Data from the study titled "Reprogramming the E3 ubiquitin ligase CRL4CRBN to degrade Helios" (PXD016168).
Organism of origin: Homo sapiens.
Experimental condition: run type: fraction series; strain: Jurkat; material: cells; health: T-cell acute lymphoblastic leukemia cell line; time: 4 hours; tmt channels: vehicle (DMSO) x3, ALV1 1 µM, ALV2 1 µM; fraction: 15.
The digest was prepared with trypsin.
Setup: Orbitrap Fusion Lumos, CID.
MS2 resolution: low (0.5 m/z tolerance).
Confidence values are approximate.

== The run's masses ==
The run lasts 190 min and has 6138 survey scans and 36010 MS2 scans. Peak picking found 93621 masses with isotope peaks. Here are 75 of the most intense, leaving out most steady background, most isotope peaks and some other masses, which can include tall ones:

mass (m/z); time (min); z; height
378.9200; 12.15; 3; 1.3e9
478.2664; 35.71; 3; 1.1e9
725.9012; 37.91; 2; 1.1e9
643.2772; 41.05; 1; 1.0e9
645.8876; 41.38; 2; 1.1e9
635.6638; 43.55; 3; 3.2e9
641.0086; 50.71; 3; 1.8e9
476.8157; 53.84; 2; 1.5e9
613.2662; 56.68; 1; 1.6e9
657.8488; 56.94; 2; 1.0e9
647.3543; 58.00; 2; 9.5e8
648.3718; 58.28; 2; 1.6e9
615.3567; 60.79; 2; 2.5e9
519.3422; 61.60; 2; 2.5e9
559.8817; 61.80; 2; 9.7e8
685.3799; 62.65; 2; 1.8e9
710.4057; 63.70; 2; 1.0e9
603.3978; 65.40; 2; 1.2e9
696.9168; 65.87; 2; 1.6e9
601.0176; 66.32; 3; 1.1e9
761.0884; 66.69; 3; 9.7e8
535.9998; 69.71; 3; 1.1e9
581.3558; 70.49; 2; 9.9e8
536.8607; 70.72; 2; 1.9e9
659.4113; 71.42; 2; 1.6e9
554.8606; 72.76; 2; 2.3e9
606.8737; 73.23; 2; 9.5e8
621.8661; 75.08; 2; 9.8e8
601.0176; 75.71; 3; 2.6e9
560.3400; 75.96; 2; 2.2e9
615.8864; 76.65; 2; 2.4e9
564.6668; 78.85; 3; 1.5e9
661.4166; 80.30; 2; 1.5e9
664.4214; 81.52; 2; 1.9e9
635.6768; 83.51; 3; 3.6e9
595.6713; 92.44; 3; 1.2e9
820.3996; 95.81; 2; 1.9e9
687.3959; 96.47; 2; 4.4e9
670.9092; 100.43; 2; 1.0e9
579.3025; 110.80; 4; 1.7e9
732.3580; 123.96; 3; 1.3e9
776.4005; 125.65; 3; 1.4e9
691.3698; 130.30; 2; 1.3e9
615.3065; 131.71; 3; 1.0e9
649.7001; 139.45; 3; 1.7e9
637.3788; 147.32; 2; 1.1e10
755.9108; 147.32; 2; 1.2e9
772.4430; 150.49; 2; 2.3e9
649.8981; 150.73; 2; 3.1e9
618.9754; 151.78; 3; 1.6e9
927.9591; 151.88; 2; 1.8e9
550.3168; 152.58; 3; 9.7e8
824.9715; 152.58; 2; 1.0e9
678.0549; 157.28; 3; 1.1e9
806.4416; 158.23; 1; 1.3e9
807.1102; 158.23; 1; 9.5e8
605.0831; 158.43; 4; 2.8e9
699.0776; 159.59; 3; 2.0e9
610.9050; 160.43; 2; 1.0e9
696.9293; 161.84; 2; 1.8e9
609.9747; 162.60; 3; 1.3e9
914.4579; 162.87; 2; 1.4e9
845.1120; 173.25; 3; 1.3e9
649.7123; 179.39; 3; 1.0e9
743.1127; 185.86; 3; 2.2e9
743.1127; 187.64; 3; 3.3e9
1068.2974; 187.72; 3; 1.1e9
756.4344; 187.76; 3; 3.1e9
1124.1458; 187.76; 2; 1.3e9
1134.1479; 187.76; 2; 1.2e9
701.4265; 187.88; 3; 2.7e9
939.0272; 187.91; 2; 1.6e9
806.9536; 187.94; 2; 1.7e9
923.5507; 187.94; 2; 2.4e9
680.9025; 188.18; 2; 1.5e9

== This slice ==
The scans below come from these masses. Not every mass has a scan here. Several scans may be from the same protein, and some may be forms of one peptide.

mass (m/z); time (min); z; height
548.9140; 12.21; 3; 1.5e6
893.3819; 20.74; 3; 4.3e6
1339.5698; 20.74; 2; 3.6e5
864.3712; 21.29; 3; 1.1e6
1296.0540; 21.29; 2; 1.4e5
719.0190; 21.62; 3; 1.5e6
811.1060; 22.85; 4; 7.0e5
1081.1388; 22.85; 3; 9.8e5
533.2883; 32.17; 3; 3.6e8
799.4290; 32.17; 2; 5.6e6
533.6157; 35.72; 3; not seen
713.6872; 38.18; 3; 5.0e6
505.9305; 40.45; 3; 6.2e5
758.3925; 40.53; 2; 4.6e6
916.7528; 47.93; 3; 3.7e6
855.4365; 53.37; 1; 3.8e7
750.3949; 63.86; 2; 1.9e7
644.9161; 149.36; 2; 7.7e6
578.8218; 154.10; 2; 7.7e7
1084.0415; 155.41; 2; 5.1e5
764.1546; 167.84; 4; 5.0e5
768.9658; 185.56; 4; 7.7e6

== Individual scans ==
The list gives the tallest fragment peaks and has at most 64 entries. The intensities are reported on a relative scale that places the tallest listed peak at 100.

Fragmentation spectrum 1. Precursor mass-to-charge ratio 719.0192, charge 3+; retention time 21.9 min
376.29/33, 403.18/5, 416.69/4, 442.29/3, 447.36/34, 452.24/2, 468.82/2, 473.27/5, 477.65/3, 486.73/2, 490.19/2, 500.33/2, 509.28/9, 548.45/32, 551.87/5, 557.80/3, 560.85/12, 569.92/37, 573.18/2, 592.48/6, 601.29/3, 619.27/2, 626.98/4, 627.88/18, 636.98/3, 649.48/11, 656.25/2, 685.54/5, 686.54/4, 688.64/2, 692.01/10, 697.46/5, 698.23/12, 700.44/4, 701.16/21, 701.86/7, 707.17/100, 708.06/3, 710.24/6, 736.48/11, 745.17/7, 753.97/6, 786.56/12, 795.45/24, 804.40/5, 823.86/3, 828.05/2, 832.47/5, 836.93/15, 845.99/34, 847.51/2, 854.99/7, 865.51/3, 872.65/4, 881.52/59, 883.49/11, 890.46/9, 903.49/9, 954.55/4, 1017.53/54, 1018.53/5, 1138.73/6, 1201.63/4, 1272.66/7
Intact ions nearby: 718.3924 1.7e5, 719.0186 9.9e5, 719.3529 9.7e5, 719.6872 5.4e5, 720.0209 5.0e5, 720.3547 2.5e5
Peptide matches:
#1 (tmt)-ENPDM(ox)ANPSAM(ox)STTAK(tmt) [0.98]
From: Sterile alpha motif domain-containing protein 9 (SAMD9, Q5K651)
Peak labels:
376.29 → y1
442.29 → y6(2+)
447.36 → y2
473.27 → b2
509.28 → b7(2+)
548.45 → y3
557.80 → b8(2+)
560.85 → y9-H2O(2+)
569.92 → y9(2+)
601.29 → b9(2+)
626.98 → y10(2+)
627.88 → b10-H2O(2+)
636.98 → b10(2+)
649.48 → y4
736.48 → y5
753.97 → b12(2+)
795.45 → b13-H2O(2+)
832.47 → b5
845.99 → b14-H2O(2+)
854.99 → b14(2+)
865.51 → y6-H2O
881.52 → b15-H2O(2+)
883.49 → y6
903.49 → b6
954.55 → y7
1017.53 → b7
1018.53 → b7 isotope
1138.73 → y9
1201.63 → b9
1272.66 → b10

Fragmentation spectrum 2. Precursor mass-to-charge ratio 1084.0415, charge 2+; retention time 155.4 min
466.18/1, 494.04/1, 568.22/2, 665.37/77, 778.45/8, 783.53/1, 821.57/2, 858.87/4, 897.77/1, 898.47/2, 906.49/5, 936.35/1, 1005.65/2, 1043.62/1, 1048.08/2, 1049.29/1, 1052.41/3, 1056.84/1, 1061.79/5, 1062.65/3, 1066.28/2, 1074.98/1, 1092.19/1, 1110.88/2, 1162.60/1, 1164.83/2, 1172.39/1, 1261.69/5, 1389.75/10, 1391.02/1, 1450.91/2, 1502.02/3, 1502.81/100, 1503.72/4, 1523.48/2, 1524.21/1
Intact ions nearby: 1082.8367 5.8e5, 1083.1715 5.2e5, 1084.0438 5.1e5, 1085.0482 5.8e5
Peptide matches:
#1 (tmt)-NENPVDYTVQIPPSTTY [0.99]
From: Interleukin enhancer-binding factor 3 (ILF3, Q12906)
Peak labels:
665.37 → y6
778.45 → y7
898.47 → b6
906.49 → y8
1005.65 → y9
1162.60 → b8
1261.69 → b9
1389.75 → b10
1502.81 → b11
1503.72 → b11 isotope

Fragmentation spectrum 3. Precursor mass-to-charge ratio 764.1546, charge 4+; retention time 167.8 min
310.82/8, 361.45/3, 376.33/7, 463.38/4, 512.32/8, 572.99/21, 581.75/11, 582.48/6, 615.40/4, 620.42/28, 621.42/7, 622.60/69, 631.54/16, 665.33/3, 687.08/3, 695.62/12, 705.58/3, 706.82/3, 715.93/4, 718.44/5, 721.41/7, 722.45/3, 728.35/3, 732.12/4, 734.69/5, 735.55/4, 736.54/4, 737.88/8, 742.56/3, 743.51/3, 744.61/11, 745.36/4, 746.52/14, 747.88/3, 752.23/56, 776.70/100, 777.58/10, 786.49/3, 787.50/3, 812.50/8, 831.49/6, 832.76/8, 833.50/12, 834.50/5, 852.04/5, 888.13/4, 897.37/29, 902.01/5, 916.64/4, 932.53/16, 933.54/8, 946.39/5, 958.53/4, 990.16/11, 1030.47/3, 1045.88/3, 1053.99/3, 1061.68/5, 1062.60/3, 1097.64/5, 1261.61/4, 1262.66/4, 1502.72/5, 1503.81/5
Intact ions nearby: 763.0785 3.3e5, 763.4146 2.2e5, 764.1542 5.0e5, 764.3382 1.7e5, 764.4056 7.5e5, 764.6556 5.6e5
Peptide matches:
#1 (tmt)-NENPVDYTVQIPPSTTYAITPM(ox)K(tmt) [0.90]
From: Interleukin enhancer-binding factor 3 (ILF3, Q12906)
Peak labels:
310.82 → y3(2+)
361.45 → y4(2+)
376.33 → y1
581.75 → b8(2+)
620.42 → y3
621.42 → y3 isotope
631.54 → b9(2+)
695.62 → b10(2+)
721.41 → y4
722.45 → y4 isotope
752.23 → b11(2+)
776.70 → y12(2+)
832.76 → y13(2+)
897.37 → y14(2+)
1061.68 → b7
1062.60 → b7 isotope
1261.61 → b9
1262.66 → b9 isotope
1502.72 → b11
1503.81 → b11 isotope

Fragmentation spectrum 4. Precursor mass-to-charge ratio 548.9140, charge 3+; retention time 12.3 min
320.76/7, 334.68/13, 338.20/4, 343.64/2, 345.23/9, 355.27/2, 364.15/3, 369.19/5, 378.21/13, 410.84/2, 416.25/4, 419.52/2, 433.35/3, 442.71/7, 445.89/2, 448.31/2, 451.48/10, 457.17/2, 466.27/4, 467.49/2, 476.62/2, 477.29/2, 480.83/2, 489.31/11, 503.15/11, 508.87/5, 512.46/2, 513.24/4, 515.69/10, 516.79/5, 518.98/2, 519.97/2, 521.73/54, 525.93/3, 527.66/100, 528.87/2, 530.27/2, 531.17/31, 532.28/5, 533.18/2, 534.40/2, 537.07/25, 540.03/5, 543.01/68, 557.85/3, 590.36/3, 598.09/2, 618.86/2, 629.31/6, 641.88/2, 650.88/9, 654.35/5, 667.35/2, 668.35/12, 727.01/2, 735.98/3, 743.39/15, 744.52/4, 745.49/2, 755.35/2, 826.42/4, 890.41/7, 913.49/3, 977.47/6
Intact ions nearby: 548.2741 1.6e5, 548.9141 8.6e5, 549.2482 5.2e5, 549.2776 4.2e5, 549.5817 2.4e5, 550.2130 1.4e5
Peptide matches:
#1 (tmt)-N(deam)ADHSM(ox)NYQYR [0.99]
From: Interleukin enhancer-binding factor 3 (ILF3, Q12906)
Peak labels:
334.68 → b4(2+)
338.20 → y2
345.23 → b1
378.21 → b5(2+)
416.25 → b2
445.89 → y6(2+)
451.48 → b6(2+)
466.27 → y3
489.31 → y7(2+)
508.87 → b7(2+)
513.24 → b3-H2O
531.17 → b3
532.28 → b3 isotope
543.01 → prec-H2O(3+)
557.85 → y8(2+)
590.36 → b8(2+)
629.31 → y4
650.88 → y10(2+)
654.35 → b9(2+)
668.35 → b4
735.98 → b10(2+)
743.39 → y5
744.52 → y5 isotope
755.35 → b5
890.41 → y6
977.47 → y7

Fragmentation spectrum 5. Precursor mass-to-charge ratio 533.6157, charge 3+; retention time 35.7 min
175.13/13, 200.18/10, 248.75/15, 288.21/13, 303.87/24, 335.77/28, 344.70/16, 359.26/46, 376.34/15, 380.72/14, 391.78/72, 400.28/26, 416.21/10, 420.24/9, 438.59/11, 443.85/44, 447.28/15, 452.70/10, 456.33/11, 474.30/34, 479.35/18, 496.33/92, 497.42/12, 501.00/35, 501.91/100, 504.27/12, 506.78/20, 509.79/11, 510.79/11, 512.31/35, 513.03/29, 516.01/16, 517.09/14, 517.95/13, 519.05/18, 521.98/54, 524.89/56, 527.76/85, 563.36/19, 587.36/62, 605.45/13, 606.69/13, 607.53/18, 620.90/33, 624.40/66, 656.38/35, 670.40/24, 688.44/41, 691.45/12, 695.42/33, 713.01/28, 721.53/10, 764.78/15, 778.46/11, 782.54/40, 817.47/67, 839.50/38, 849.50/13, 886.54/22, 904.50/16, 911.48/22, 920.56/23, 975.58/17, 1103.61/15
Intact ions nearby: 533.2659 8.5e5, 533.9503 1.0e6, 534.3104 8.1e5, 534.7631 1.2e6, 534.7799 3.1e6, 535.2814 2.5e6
Peptide matches:
#1 (tmt)-EDITQ(deam)SAQHALR [0.99]
From: Interleukin enhancer-binding factor 3 (ILF3, Q12906)
Peak labels:
175.13 → y1
248.75 → y4(2+)
288.21 → y2
359.26 → y3 or b1
391.78 → y7(2+)
443.85 → b6-H2O(2+)
447.28 → y8-H2O(2+)
452.70 → b6(2+)
456.33 → y8(2+) or b2-H2O
474.30 → b2
479.35 → y4-NH3 or b7-H2O(2+)
496.33 → y4
497.42 → y4 isotope
506.78 → y9(2+)
527.76 → prec-H2O(3+)
563.36 → y10(2+)
587.36 → b3
620.90 → y11(2+) or b9(2+)
624.40 → y5
656.38 → b10(2+)
670.40 → b4-H2O
688.44 → b4
695.42 → y6
713.01 → b11(2+)
782.54 → y7
817.47 → b5
904.50 → b6
911.48 → y8
975.58 → b7
1103.61 → b8

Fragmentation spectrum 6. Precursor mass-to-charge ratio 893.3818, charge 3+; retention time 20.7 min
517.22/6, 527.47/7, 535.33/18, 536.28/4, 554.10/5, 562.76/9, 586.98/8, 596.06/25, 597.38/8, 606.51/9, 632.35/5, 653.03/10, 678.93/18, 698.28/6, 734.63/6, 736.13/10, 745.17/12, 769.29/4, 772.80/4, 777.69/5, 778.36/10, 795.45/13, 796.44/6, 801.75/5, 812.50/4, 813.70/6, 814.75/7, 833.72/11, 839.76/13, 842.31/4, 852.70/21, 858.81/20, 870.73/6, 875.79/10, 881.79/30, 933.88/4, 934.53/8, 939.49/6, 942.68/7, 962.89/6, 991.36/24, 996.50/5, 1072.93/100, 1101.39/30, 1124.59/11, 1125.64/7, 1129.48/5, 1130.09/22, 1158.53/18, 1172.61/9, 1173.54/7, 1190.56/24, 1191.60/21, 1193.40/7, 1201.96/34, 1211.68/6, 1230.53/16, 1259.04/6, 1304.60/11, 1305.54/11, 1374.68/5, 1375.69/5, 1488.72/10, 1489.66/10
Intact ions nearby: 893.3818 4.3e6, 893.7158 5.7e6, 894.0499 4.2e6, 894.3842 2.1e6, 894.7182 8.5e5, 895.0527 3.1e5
Peptide matches:
#1 (tmt)-SGGNSYGSGGASYNPGSHGGYGGGSGGGS [0.99]
From: Interleukin enhancer-binding factor 3 (ILF3, Q12906)
Peak labels:
517.22 → y8-H2O
535.33 → y8
536.28 → y8 isotope
596.06 → y15(2+)
606.51 → b12(2+)
632.35 → b5
653.03 → y16(2+)
698.28 → y9
736.13 → b14-H2O(2+)
745.17 → b14(2+)
795.45 → b6
796.44 → b6 isotope
812.50 → y11
939.49 → b8
942.68 → y23(2+)
991.36 → b20(2+)
996.50 → b9
1072.93 → b21(2+)
1101.39 → b22(2+)
1124.59 → b11
1125.64 → b11 isotope
1129.48 → b23(2+)
1172.61 → y28-H2O(2+) or y15-H2O
1190.56 → y15
1191.60 → y15 isotope
1201.96 → b25(2+)
1211.68 → b12
1304.60 → y16
1305.54 → y16 isotope
1374.68 → b13
1375.69 → b13 isotope
1488.72 → b14
1489.66 → b14 isotope

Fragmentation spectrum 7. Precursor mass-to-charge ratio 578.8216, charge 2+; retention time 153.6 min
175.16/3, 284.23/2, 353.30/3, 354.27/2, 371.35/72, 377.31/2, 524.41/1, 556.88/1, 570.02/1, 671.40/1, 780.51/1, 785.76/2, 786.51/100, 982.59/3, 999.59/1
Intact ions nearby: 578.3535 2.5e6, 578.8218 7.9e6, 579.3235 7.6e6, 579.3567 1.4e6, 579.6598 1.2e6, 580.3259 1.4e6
Peptide matches:
#1 (tmt)-FFFDPVR [0.99]
From: Lymphoid-specific helicase (HELLS, Q9NRZ9)
Peak labels:
175.16 → y1
353.30 → y3-H2O
371.35 → y3
377.31 → b1
524.41 → b2
780.51 → y6
786.51 → b4
982.59 → b6

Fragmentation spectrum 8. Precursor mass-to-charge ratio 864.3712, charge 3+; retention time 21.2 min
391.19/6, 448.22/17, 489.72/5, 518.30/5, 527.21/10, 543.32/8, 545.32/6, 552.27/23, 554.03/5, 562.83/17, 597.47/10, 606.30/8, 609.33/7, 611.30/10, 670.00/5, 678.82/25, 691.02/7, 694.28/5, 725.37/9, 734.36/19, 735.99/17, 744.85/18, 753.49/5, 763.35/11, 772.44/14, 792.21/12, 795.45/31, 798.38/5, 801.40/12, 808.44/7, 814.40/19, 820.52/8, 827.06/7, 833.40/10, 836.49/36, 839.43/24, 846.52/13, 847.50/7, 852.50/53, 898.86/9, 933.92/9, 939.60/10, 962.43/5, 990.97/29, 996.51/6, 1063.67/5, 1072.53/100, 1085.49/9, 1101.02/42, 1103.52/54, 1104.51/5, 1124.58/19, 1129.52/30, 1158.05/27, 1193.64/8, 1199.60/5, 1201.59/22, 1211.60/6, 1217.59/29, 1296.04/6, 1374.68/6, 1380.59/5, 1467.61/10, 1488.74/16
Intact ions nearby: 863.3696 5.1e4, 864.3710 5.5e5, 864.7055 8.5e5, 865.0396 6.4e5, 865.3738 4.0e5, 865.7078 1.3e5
Relative to scan 6, the neutral mass is about 87.03 Da lighter. Shared peaks include scan 6's b12(2+), b13, b14, b14(2+), b20(2+), b21(2+), b22(2+) and b25(2+). Moved by the same mass: that scan's b5 to 545.32 (b4 here), y8 to 448.22 (y7 here), y9 to 611.30 (y8 here), y11 to 725.37 (y10 here), y15 to 1103.52 (y14 here).
Peptide matches:
#1 (tmt)-SGGNSYGSGGASYNPGSHGGYGGGSGGG [0.99]
From: Interleukin enhancer-binding factor 3 (ILF3, Q12906)
Peak labels:
391.19 → y6
448.22 → y7
543.32 → y14-H2O(2+)
545.32 → b4
552.27 → y14(2+)
562.83 → b11(2+)
606.30 → b12(2+)
609.33 → y15(2+)
611.30 → y8
691.02 → y16(2+)
725.37 → y10
734.36 → y17(2+)
735.99 → b14-H2O(2+)
744.85 → b14(2+)
795.45 → b6
798.38 → y19(2+)
827.06 → y20(2+)
852.50 → b7
898.86 → y22(2+)
933.92 → b18(2+)
939.60 → b8
962.43 → b19(2+)
990.97 → b20(2+)
996.51 → b9
1063.67 → b21-H2O(2+)
1072.53 → b21(2+)
1085.49 → y14-H2O
1101.02 → b22(2+)
1103.52 → y14
1104.51 → y14 isotope
1124.58 → b11
1158.05 → b24(2+)
1193.64 → b12-H2O
1199.60 → y15-H2O
1201.59 → b25(2+)
1211.60 → b12
1217.59 → y15
1374.68 → b13
1380.59 → y16
1467.61 → y17
1488.74 → b14

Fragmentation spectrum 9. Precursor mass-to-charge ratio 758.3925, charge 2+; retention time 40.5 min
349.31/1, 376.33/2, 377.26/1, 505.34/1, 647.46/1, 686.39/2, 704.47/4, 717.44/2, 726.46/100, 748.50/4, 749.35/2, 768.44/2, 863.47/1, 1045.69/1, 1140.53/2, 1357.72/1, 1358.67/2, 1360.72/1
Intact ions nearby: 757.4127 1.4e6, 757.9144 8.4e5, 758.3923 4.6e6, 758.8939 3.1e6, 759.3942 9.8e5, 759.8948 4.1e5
Peptide matches:
#1 (tmt)-FM(ox)EDTAAEK(tmt) [0.90]
From: Aminoacylase-1 (ACY1, Q03154)
Peak labels:
349.31 → a1
376.33 → y1
505.34 → y2
647.46 → y4
748.50 → y5
768.44 → b4
1140.53 → b8

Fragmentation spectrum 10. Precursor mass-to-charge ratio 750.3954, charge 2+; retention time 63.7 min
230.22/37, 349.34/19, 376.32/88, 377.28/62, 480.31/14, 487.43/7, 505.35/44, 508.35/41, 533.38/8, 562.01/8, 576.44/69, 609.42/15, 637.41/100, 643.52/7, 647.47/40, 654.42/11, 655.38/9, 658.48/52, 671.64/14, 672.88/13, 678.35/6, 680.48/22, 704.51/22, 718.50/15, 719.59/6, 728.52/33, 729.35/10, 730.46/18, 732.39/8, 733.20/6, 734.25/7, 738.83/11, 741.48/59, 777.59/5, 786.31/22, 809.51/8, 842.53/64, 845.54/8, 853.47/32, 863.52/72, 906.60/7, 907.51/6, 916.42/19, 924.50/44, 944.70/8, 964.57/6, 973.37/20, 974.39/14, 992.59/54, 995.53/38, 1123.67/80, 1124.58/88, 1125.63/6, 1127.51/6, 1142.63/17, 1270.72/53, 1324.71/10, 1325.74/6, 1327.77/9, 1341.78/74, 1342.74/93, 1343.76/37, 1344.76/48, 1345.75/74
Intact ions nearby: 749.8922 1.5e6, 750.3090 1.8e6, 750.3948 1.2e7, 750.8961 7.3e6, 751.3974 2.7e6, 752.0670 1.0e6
Compared with scan 9, this peptide measures about 15.99 Da lighter. Recurring here: scan 9's y1, y2 and y4. Shifted by that mass: scan 9's b8 to 1124.58.
Peptide matches:
#1 (tmt)-FMEDTAAEK(tmt) [0.99]
From: Aminoacylase-1 (ACY1, Q03154)
Peak labels:
349.34 → a1
376.32 → y1
480.31 → a2
487.43 → y2-H2O
505.35 → y2
508.35 → b2
576.44 → y3
609.42 → a3
637.41 → b3
647.47 → y4
730.46 → y5-H2O
741.48 → prec-H2O(2+)
845.54 → y6-H2O
853.47 → b5
863.52 → y6
906.60 → b6-H2O
924.50 → b6
992.59 → y7
995.53 → b7
1123.67 → y8
1124.58 → b8
1125.63 → b8 isotope

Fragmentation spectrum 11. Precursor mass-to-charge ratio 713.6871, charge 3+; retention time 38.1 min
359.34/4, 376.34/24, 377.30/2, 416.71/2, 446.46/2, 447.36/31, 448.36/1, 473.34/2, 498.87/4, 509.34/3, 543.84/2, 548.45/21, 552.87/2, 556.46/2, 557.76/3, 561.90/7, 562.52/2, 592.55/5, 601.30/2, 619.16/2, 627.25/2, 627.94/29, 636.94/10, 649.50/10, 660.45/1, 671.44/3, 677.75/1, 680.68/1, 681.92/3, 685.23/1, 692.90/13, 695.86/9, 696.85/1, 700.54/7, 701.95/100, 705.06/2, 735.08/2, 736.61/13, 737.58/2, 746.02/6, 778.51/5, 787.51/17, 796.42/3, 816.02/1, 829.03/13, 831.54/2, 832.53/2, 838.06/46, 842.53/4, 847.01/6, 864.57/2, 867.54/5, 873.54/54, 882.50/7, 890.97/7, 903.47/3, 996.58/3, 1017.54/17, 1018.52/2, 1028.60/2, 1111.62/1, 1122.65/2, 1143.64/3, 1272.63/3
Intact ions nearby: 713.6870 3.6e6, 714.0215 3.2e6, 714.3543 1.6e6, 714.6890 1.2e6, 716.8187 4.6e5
Relative to scan 1, this peptide measures about 16.00 Da lighter. Shared peaks include that scan's b9(2+), b10, b10(2+), y1, y2, y3, y4 and y5. Shifted by that mass, divided by the ion's charge: that scan's b12(2+) to 746.02, b14(2+) to 847.01, y6 to 867.54, y9 to 1122.65, y9(2+) to 561.90.
Peptide matches:
#1 (tmt)-ENPDM(ox)ANPSAMSTTAK(tmt) [0.99]
From: Sterile alpha motif domain-containing protein 9 (SAMD9, Q5K651)
Peak labels:
376.34 → y1
377.30 → y1 isotope
447.36 → y2
448.36 → y2 isotope
473.34 → b2
548.45 → y3
552.87 → y9-H2O(2+)
557.76 → b8(2+)
561.90 → y9(2+)
601.30 → b9(2+)
627.94 → b10-H2O(2+)
636.94 → b10(2+)
649.50 → y4
701.95 → b11(2+)
736.61 → y5
737.58 → y5 isotope
746.02 → b12(2+)
787.51 → b13-H2O(2+)
796.42 → b13(2+)
832.53 → b5
838.06 → b14-H2O(2+)
847.01 → b14(2+)
867.54 → y6
873.54 → b15-H2O(2+)
890.97 → y15(2+)
903.47 → b6
1017.54 → b7
1018.52 → b7 isotope
1122.65 → y9
1272.63 → b10

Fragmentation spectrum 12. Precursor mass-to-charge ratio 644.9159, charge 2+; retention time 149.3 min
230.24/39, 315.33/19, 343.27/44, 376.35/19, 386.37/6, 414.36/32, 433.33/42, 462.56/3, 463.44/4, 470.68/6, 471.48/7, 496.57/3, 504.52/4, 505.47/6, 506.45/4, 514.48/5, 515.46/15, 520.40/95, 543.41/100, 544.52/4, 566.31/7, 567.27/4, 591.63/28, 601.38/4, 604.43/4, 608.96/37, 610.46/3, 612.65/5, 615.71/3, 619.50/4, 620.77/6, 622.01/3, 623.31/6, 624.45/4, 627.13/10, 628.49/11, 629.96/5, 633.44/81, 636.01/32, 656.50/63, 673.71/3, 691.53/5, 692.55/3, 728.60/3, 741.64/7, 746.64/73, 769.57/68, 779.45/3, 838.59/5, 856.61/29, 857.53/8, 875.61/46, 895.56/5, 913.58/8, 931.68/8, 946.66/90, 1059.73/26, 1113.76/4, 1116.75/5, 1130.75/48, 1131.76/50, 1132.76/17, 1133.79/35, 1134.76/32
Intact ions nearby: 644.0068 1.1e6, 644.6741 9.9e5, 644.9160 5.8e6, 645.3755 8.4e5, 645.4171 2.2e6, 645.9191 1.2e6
Peptide matches:
#1 (tmt)-LAELLSGK(tmt) [0.99]
From: Calpain-15 (CAPN15, O75808)
Peak labels:
315.33 → a1
343.27 → b1
376.35 → y1
386.37 → a2
414.36 → b2
433.33 → y2
515.46 → a3
520.40 → y3
543.41 → b3
544.52 → b3 isotope
628.49 → a4
633.44 → y4
636.01 → prec-H2O(2+)
656.50 → b4
728.60 → y5-H2O
741.64 → a5
746.64 → y5
769.57 → b5
838.59 → b6-H2O
856.61 → b6
857.53 → b6 isotope
875.61 → y6
895.56 → b7-H2O
913.58 → b7
946.66 → y7

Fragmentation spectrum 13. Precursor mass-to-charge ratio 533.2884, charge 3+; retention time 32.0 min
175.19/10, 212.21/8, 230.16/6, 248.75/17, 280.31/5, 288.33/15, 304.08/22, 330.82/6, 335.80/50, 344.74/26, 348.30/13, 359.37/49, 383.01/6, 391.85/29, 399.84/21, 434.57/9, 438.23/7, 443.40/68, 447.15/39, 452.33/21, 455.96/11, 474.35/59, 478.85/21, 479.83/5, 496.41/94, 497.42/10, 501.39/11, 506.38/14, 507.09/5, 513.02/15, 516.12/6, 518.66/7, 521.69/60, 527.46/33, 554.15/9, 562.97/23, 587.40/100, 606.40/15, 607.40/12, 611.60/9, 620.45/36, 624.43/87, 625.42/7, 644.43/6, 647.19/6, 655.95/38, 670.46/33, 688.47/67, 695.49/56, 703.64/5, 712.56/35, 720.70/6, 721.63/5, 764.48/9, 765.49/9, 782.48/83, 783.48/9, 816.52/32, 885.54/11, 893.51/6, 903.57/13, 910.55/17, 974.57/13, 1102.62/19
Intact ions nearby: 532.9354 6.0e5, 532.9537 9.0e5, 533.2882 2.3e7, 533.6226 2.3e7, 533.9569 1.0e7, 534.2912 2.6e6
Against scan 5, the neutral mass is about 0.98 Da lighter. Shared peaks include scan 5's y4, y4(2+), y5, y6, y7, y7(2+), y9(2+) and y10(2+).
Peptide matches:
#1 (tmt)-EDITQSAQHALR [0.99]
From: Interleukin enhancer-binding factor 3 (ILF3, Q12906)
Peak labels:
175.19 → y1
248.75 → y4(2+)
288.33 → y2
344.74 → b4(2+)
348.30 → y6(2+)
359.37 → y3
383.01 → y7-H2O(2+)
391.85 → y7(2+)
443.40 → b6-H2O(2+)
452.33 → b6(2+)
455.96 → y8(2+)
474.35 → b2
478.85 → b7-H2O(2+)
496.41 → y4
497.42 → y4 isotope
506.38 → y9(2+)
527.46 → prec-H2O(3+)
562.97 → y10(2+)
587.40 → b3
606.40 → y5-H2O
611.60 → b9-H2O(2+) or y11-H2O(2+)
620.45 → y11(2+) or b9(2+)
624.43 → y5
625.42 → y5 isotope
655.95 → b10(2+)
670.46 → b4-H2O
688.47 → b4
695.49 → y6
703.64 → b11-H2O(2+)
712.56 → b11(2+)
764.48 → y7-H2O
765.49 → y7-NH3
782.48 → y7
783.48 → y7 isotope
816.52 → b5
885.54 → b6-H2O
893.51 → y8-NH3
903.57 → b6
910.55 → y8
974.57 → b7
1102.62 → b8

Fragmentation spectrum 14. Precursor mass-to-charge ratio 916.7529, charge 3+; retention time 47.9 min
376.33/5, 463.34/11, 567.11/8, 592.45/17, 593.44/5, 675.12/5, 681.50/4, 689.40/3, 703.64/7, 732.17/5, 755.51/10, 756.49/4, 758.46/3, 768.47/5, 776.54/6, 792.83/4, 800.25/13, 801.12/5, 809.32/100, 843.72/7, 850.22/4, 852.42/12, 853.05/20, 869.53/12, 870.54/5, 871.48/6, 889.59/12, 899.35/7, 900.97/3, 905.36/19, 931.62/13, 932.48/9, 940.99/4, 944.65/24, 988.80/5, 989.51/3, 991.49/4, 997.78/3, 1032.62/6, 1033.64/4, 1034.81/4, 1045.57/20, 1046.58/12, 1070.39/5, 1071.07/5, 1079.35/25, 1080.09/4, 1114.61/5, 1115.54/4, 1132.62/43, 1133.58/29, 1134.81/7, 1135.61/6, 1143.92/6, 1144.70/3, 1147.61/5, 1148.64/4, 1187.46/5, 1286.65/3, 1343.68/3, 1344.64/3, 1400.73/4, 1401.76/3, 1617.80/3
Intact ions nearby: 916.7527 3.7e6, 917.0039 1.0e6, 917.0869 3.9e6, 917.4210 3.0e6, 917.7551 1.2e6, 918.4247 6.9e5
Peptide matches:
#1 (tmt)-SYSNSYNSPGGGGGSDYNYESK(tmt) [0.99]
From: Interleukin enhancer-binding factor 3 (ILF3, Q12906)
Peak labels:
376.33 → y1
463.34 → y2
567.11 → b8(2+)
592.45 → y3
593.44 → y3 isotope
681.50 → b4
703.64 → y11(2+)
732.17 → y12(2+)
755.51 → y4
756.49 → y4 isotope
768.47 → b5
809.32 → y14(2+)
852.42 → y15(2+) or y5-NH3
869.53 → y5
870.54 → y5 isotope
931.62 → b6 or b17-H2O(2+)
1032.62 → y6
1033.64 → y6 isotope
1045.57 → b7
1046.58 → b7 isotope
1079.35 → b19(2+)
1114.61 → b8-H2O
1132.62 → b8
1133.58 → b8 isotope
1147.61 → y7
1148.64 → y7 isotope
1286.65 → b10
1343.68 → b11
1344.64 → b11 isotope
1400.73 → b12
1401.76 → b12 isotope

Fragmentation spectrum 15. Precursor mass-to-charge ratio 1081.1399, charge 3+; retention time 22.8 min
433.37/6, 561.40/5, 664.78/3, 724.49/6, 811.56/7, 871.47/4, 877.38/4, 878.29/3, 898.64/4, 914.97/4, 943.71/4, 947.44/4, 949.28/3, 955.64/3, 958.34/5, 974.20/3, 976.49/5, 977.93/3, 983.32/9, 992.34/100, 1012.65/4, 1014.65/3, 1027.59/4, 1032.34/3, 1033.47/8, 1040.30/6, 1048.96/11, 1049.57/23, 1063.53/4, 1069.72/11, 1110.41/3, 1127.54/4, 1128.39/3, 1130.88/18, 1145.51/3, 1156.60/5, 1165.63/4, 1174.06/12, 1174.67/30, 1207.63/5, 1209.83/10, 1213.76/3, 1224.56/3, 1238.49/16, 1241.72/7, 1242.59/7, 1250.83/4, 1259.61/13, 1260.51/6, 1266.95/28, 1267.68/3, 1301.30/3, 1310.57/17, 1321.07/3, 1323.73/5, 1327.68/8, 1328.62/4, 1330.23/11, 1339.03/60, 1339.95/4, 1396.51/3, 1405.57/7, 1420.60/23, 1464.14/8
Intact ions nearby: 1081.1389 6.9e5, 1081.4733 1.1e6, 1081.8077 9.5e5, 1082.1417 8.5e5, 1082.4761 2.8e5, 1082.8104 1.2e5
Peptide matches:
#1 SGGNSYGSGGASYNPGSHGGYGGGSGGGSSYQGK(tmt) [0.99]
From: Interleukin enhancer-binding factor 3 (ILF3, Q12906)
Peak labels:
433.37 → y2
561.40 → y3
724.49 → y4
811.56 → y5
871.47 → y17(2+)
877.38 → b11-H2O
898.64 → y6
914.97 → y18(2+)
943.71 → y19(2+)
955.64 → y7
983.32 → y20-H2O(2+)
992.34 → y20(2+)
1012.65 → y8
1048.96 → y21(2+)
1069.72 → y9
1127.54 → b13-H2O
1128.39 → b13-H2O isotope
1130.88 → y22(2+)
1145.51 → b13
1156.60 → y10
1174.06 → y23(2+)
1209.83 → y24(2+)
1213.76 → y11
1238.49 → y25(2+)
1242.59 → b14-NH3
1259.61 → b14 or b30(2+)
1266.95 → y26(2+)
1310.57 → y27(2+) or y13-NH3
1327.68 → y13
1339.03 → y28(2+)
1420.60 → y29(2+)
1464.14 → y30(2+)

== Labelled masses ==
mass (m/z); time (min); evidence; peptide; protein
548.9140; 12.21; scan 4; (tmt)-N(deam)ADHSM(ox)NYQYR; ILF3
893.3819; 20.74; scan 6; (tmt)-SGGNSYGSGGASYNPGSHGGYGGGSGGGS; ILF3
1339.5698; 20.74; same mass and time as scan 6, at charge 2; (tmt)-SGGNSYGSGGASYNPGSHGGYGGGSGGGS; ILF3
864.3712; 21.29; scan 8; (tmt)-SGGNSYGSGGASYNPGSHGGYGGGSGGG; ILF3
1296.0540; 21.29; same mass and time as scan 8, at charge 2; (tmt)-SGGNSYGSGGASYNPGSHGGYGGGSGGG; ILF3
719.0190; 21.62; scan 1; (tmt)-ENPDM(ox)ANPSAM(ox)STTAK(tmt); SAMD9
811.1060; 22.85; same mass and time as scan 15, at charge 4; SGGNSYGSGGASYNPGSHGGYGGGSGGGSSYQGK(tmt); ILF3
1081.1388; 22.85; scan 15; SGGNSYGSGGASYNPGSHGGYGGGSGGGSSYQGK(tmt); ILF3
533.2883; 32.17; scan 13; (tmt)-EDITQSAQHALR; ILF3
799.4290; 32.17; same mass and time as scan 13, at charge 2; (tmt)-EDITQSAQHALR; ILF3
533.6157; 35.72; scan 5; (tmt)-EDITQ(deam)SAQHALR; ILF3
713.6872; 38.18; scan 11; (tmt)-ENPDM(ox)ANPSAMSTTAK(tmt); SAMD9
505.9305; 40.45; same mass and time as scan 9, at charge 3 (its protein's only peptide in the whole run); (tmt)-FM(ox)EDTAAEK(tmt); ACY1 (rests on one peptide)
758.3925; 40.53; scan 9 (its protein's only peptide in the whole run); (tmt)-FM(ox)EDTAAEK(tmt); ACY1 (rests on one peptide)
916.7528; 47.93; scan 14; (tmt)-SYSNSYNSPGGGGGSDYNYESK(tmt); ILF3
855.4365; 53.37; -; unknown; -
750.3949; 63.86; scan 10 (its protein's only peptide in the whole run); (tmt)-FMEDTAAEK(tmt); ACY1 (rests on one peptide)
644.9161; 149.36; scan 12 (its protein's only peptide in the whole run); (tmt)-LAELLSGK(tmt); CAPN15 (rests on one peptide)
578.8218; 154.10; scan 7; (tmt)-FFFDPVR; HELLS
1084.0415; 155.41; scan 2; (tmt)-NENPVDYTVQIPPSTTY; ILF3
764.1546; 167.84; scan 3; (tmt)-NENPVDYTVQIPPSTTYAITPM(ox)K(tmt); ILF3
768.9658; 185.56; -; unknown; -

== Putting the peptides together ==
- Scans 2, 3, 4, 5, 6, 8, 13, 14 and 15: 8 peptides of Interleukin enhancer-binding factor 3 (ILF3, Q12906). These scans cover residues 312-323, 349-371, 785-806, 816-849 and 884-894 of its 894 residues.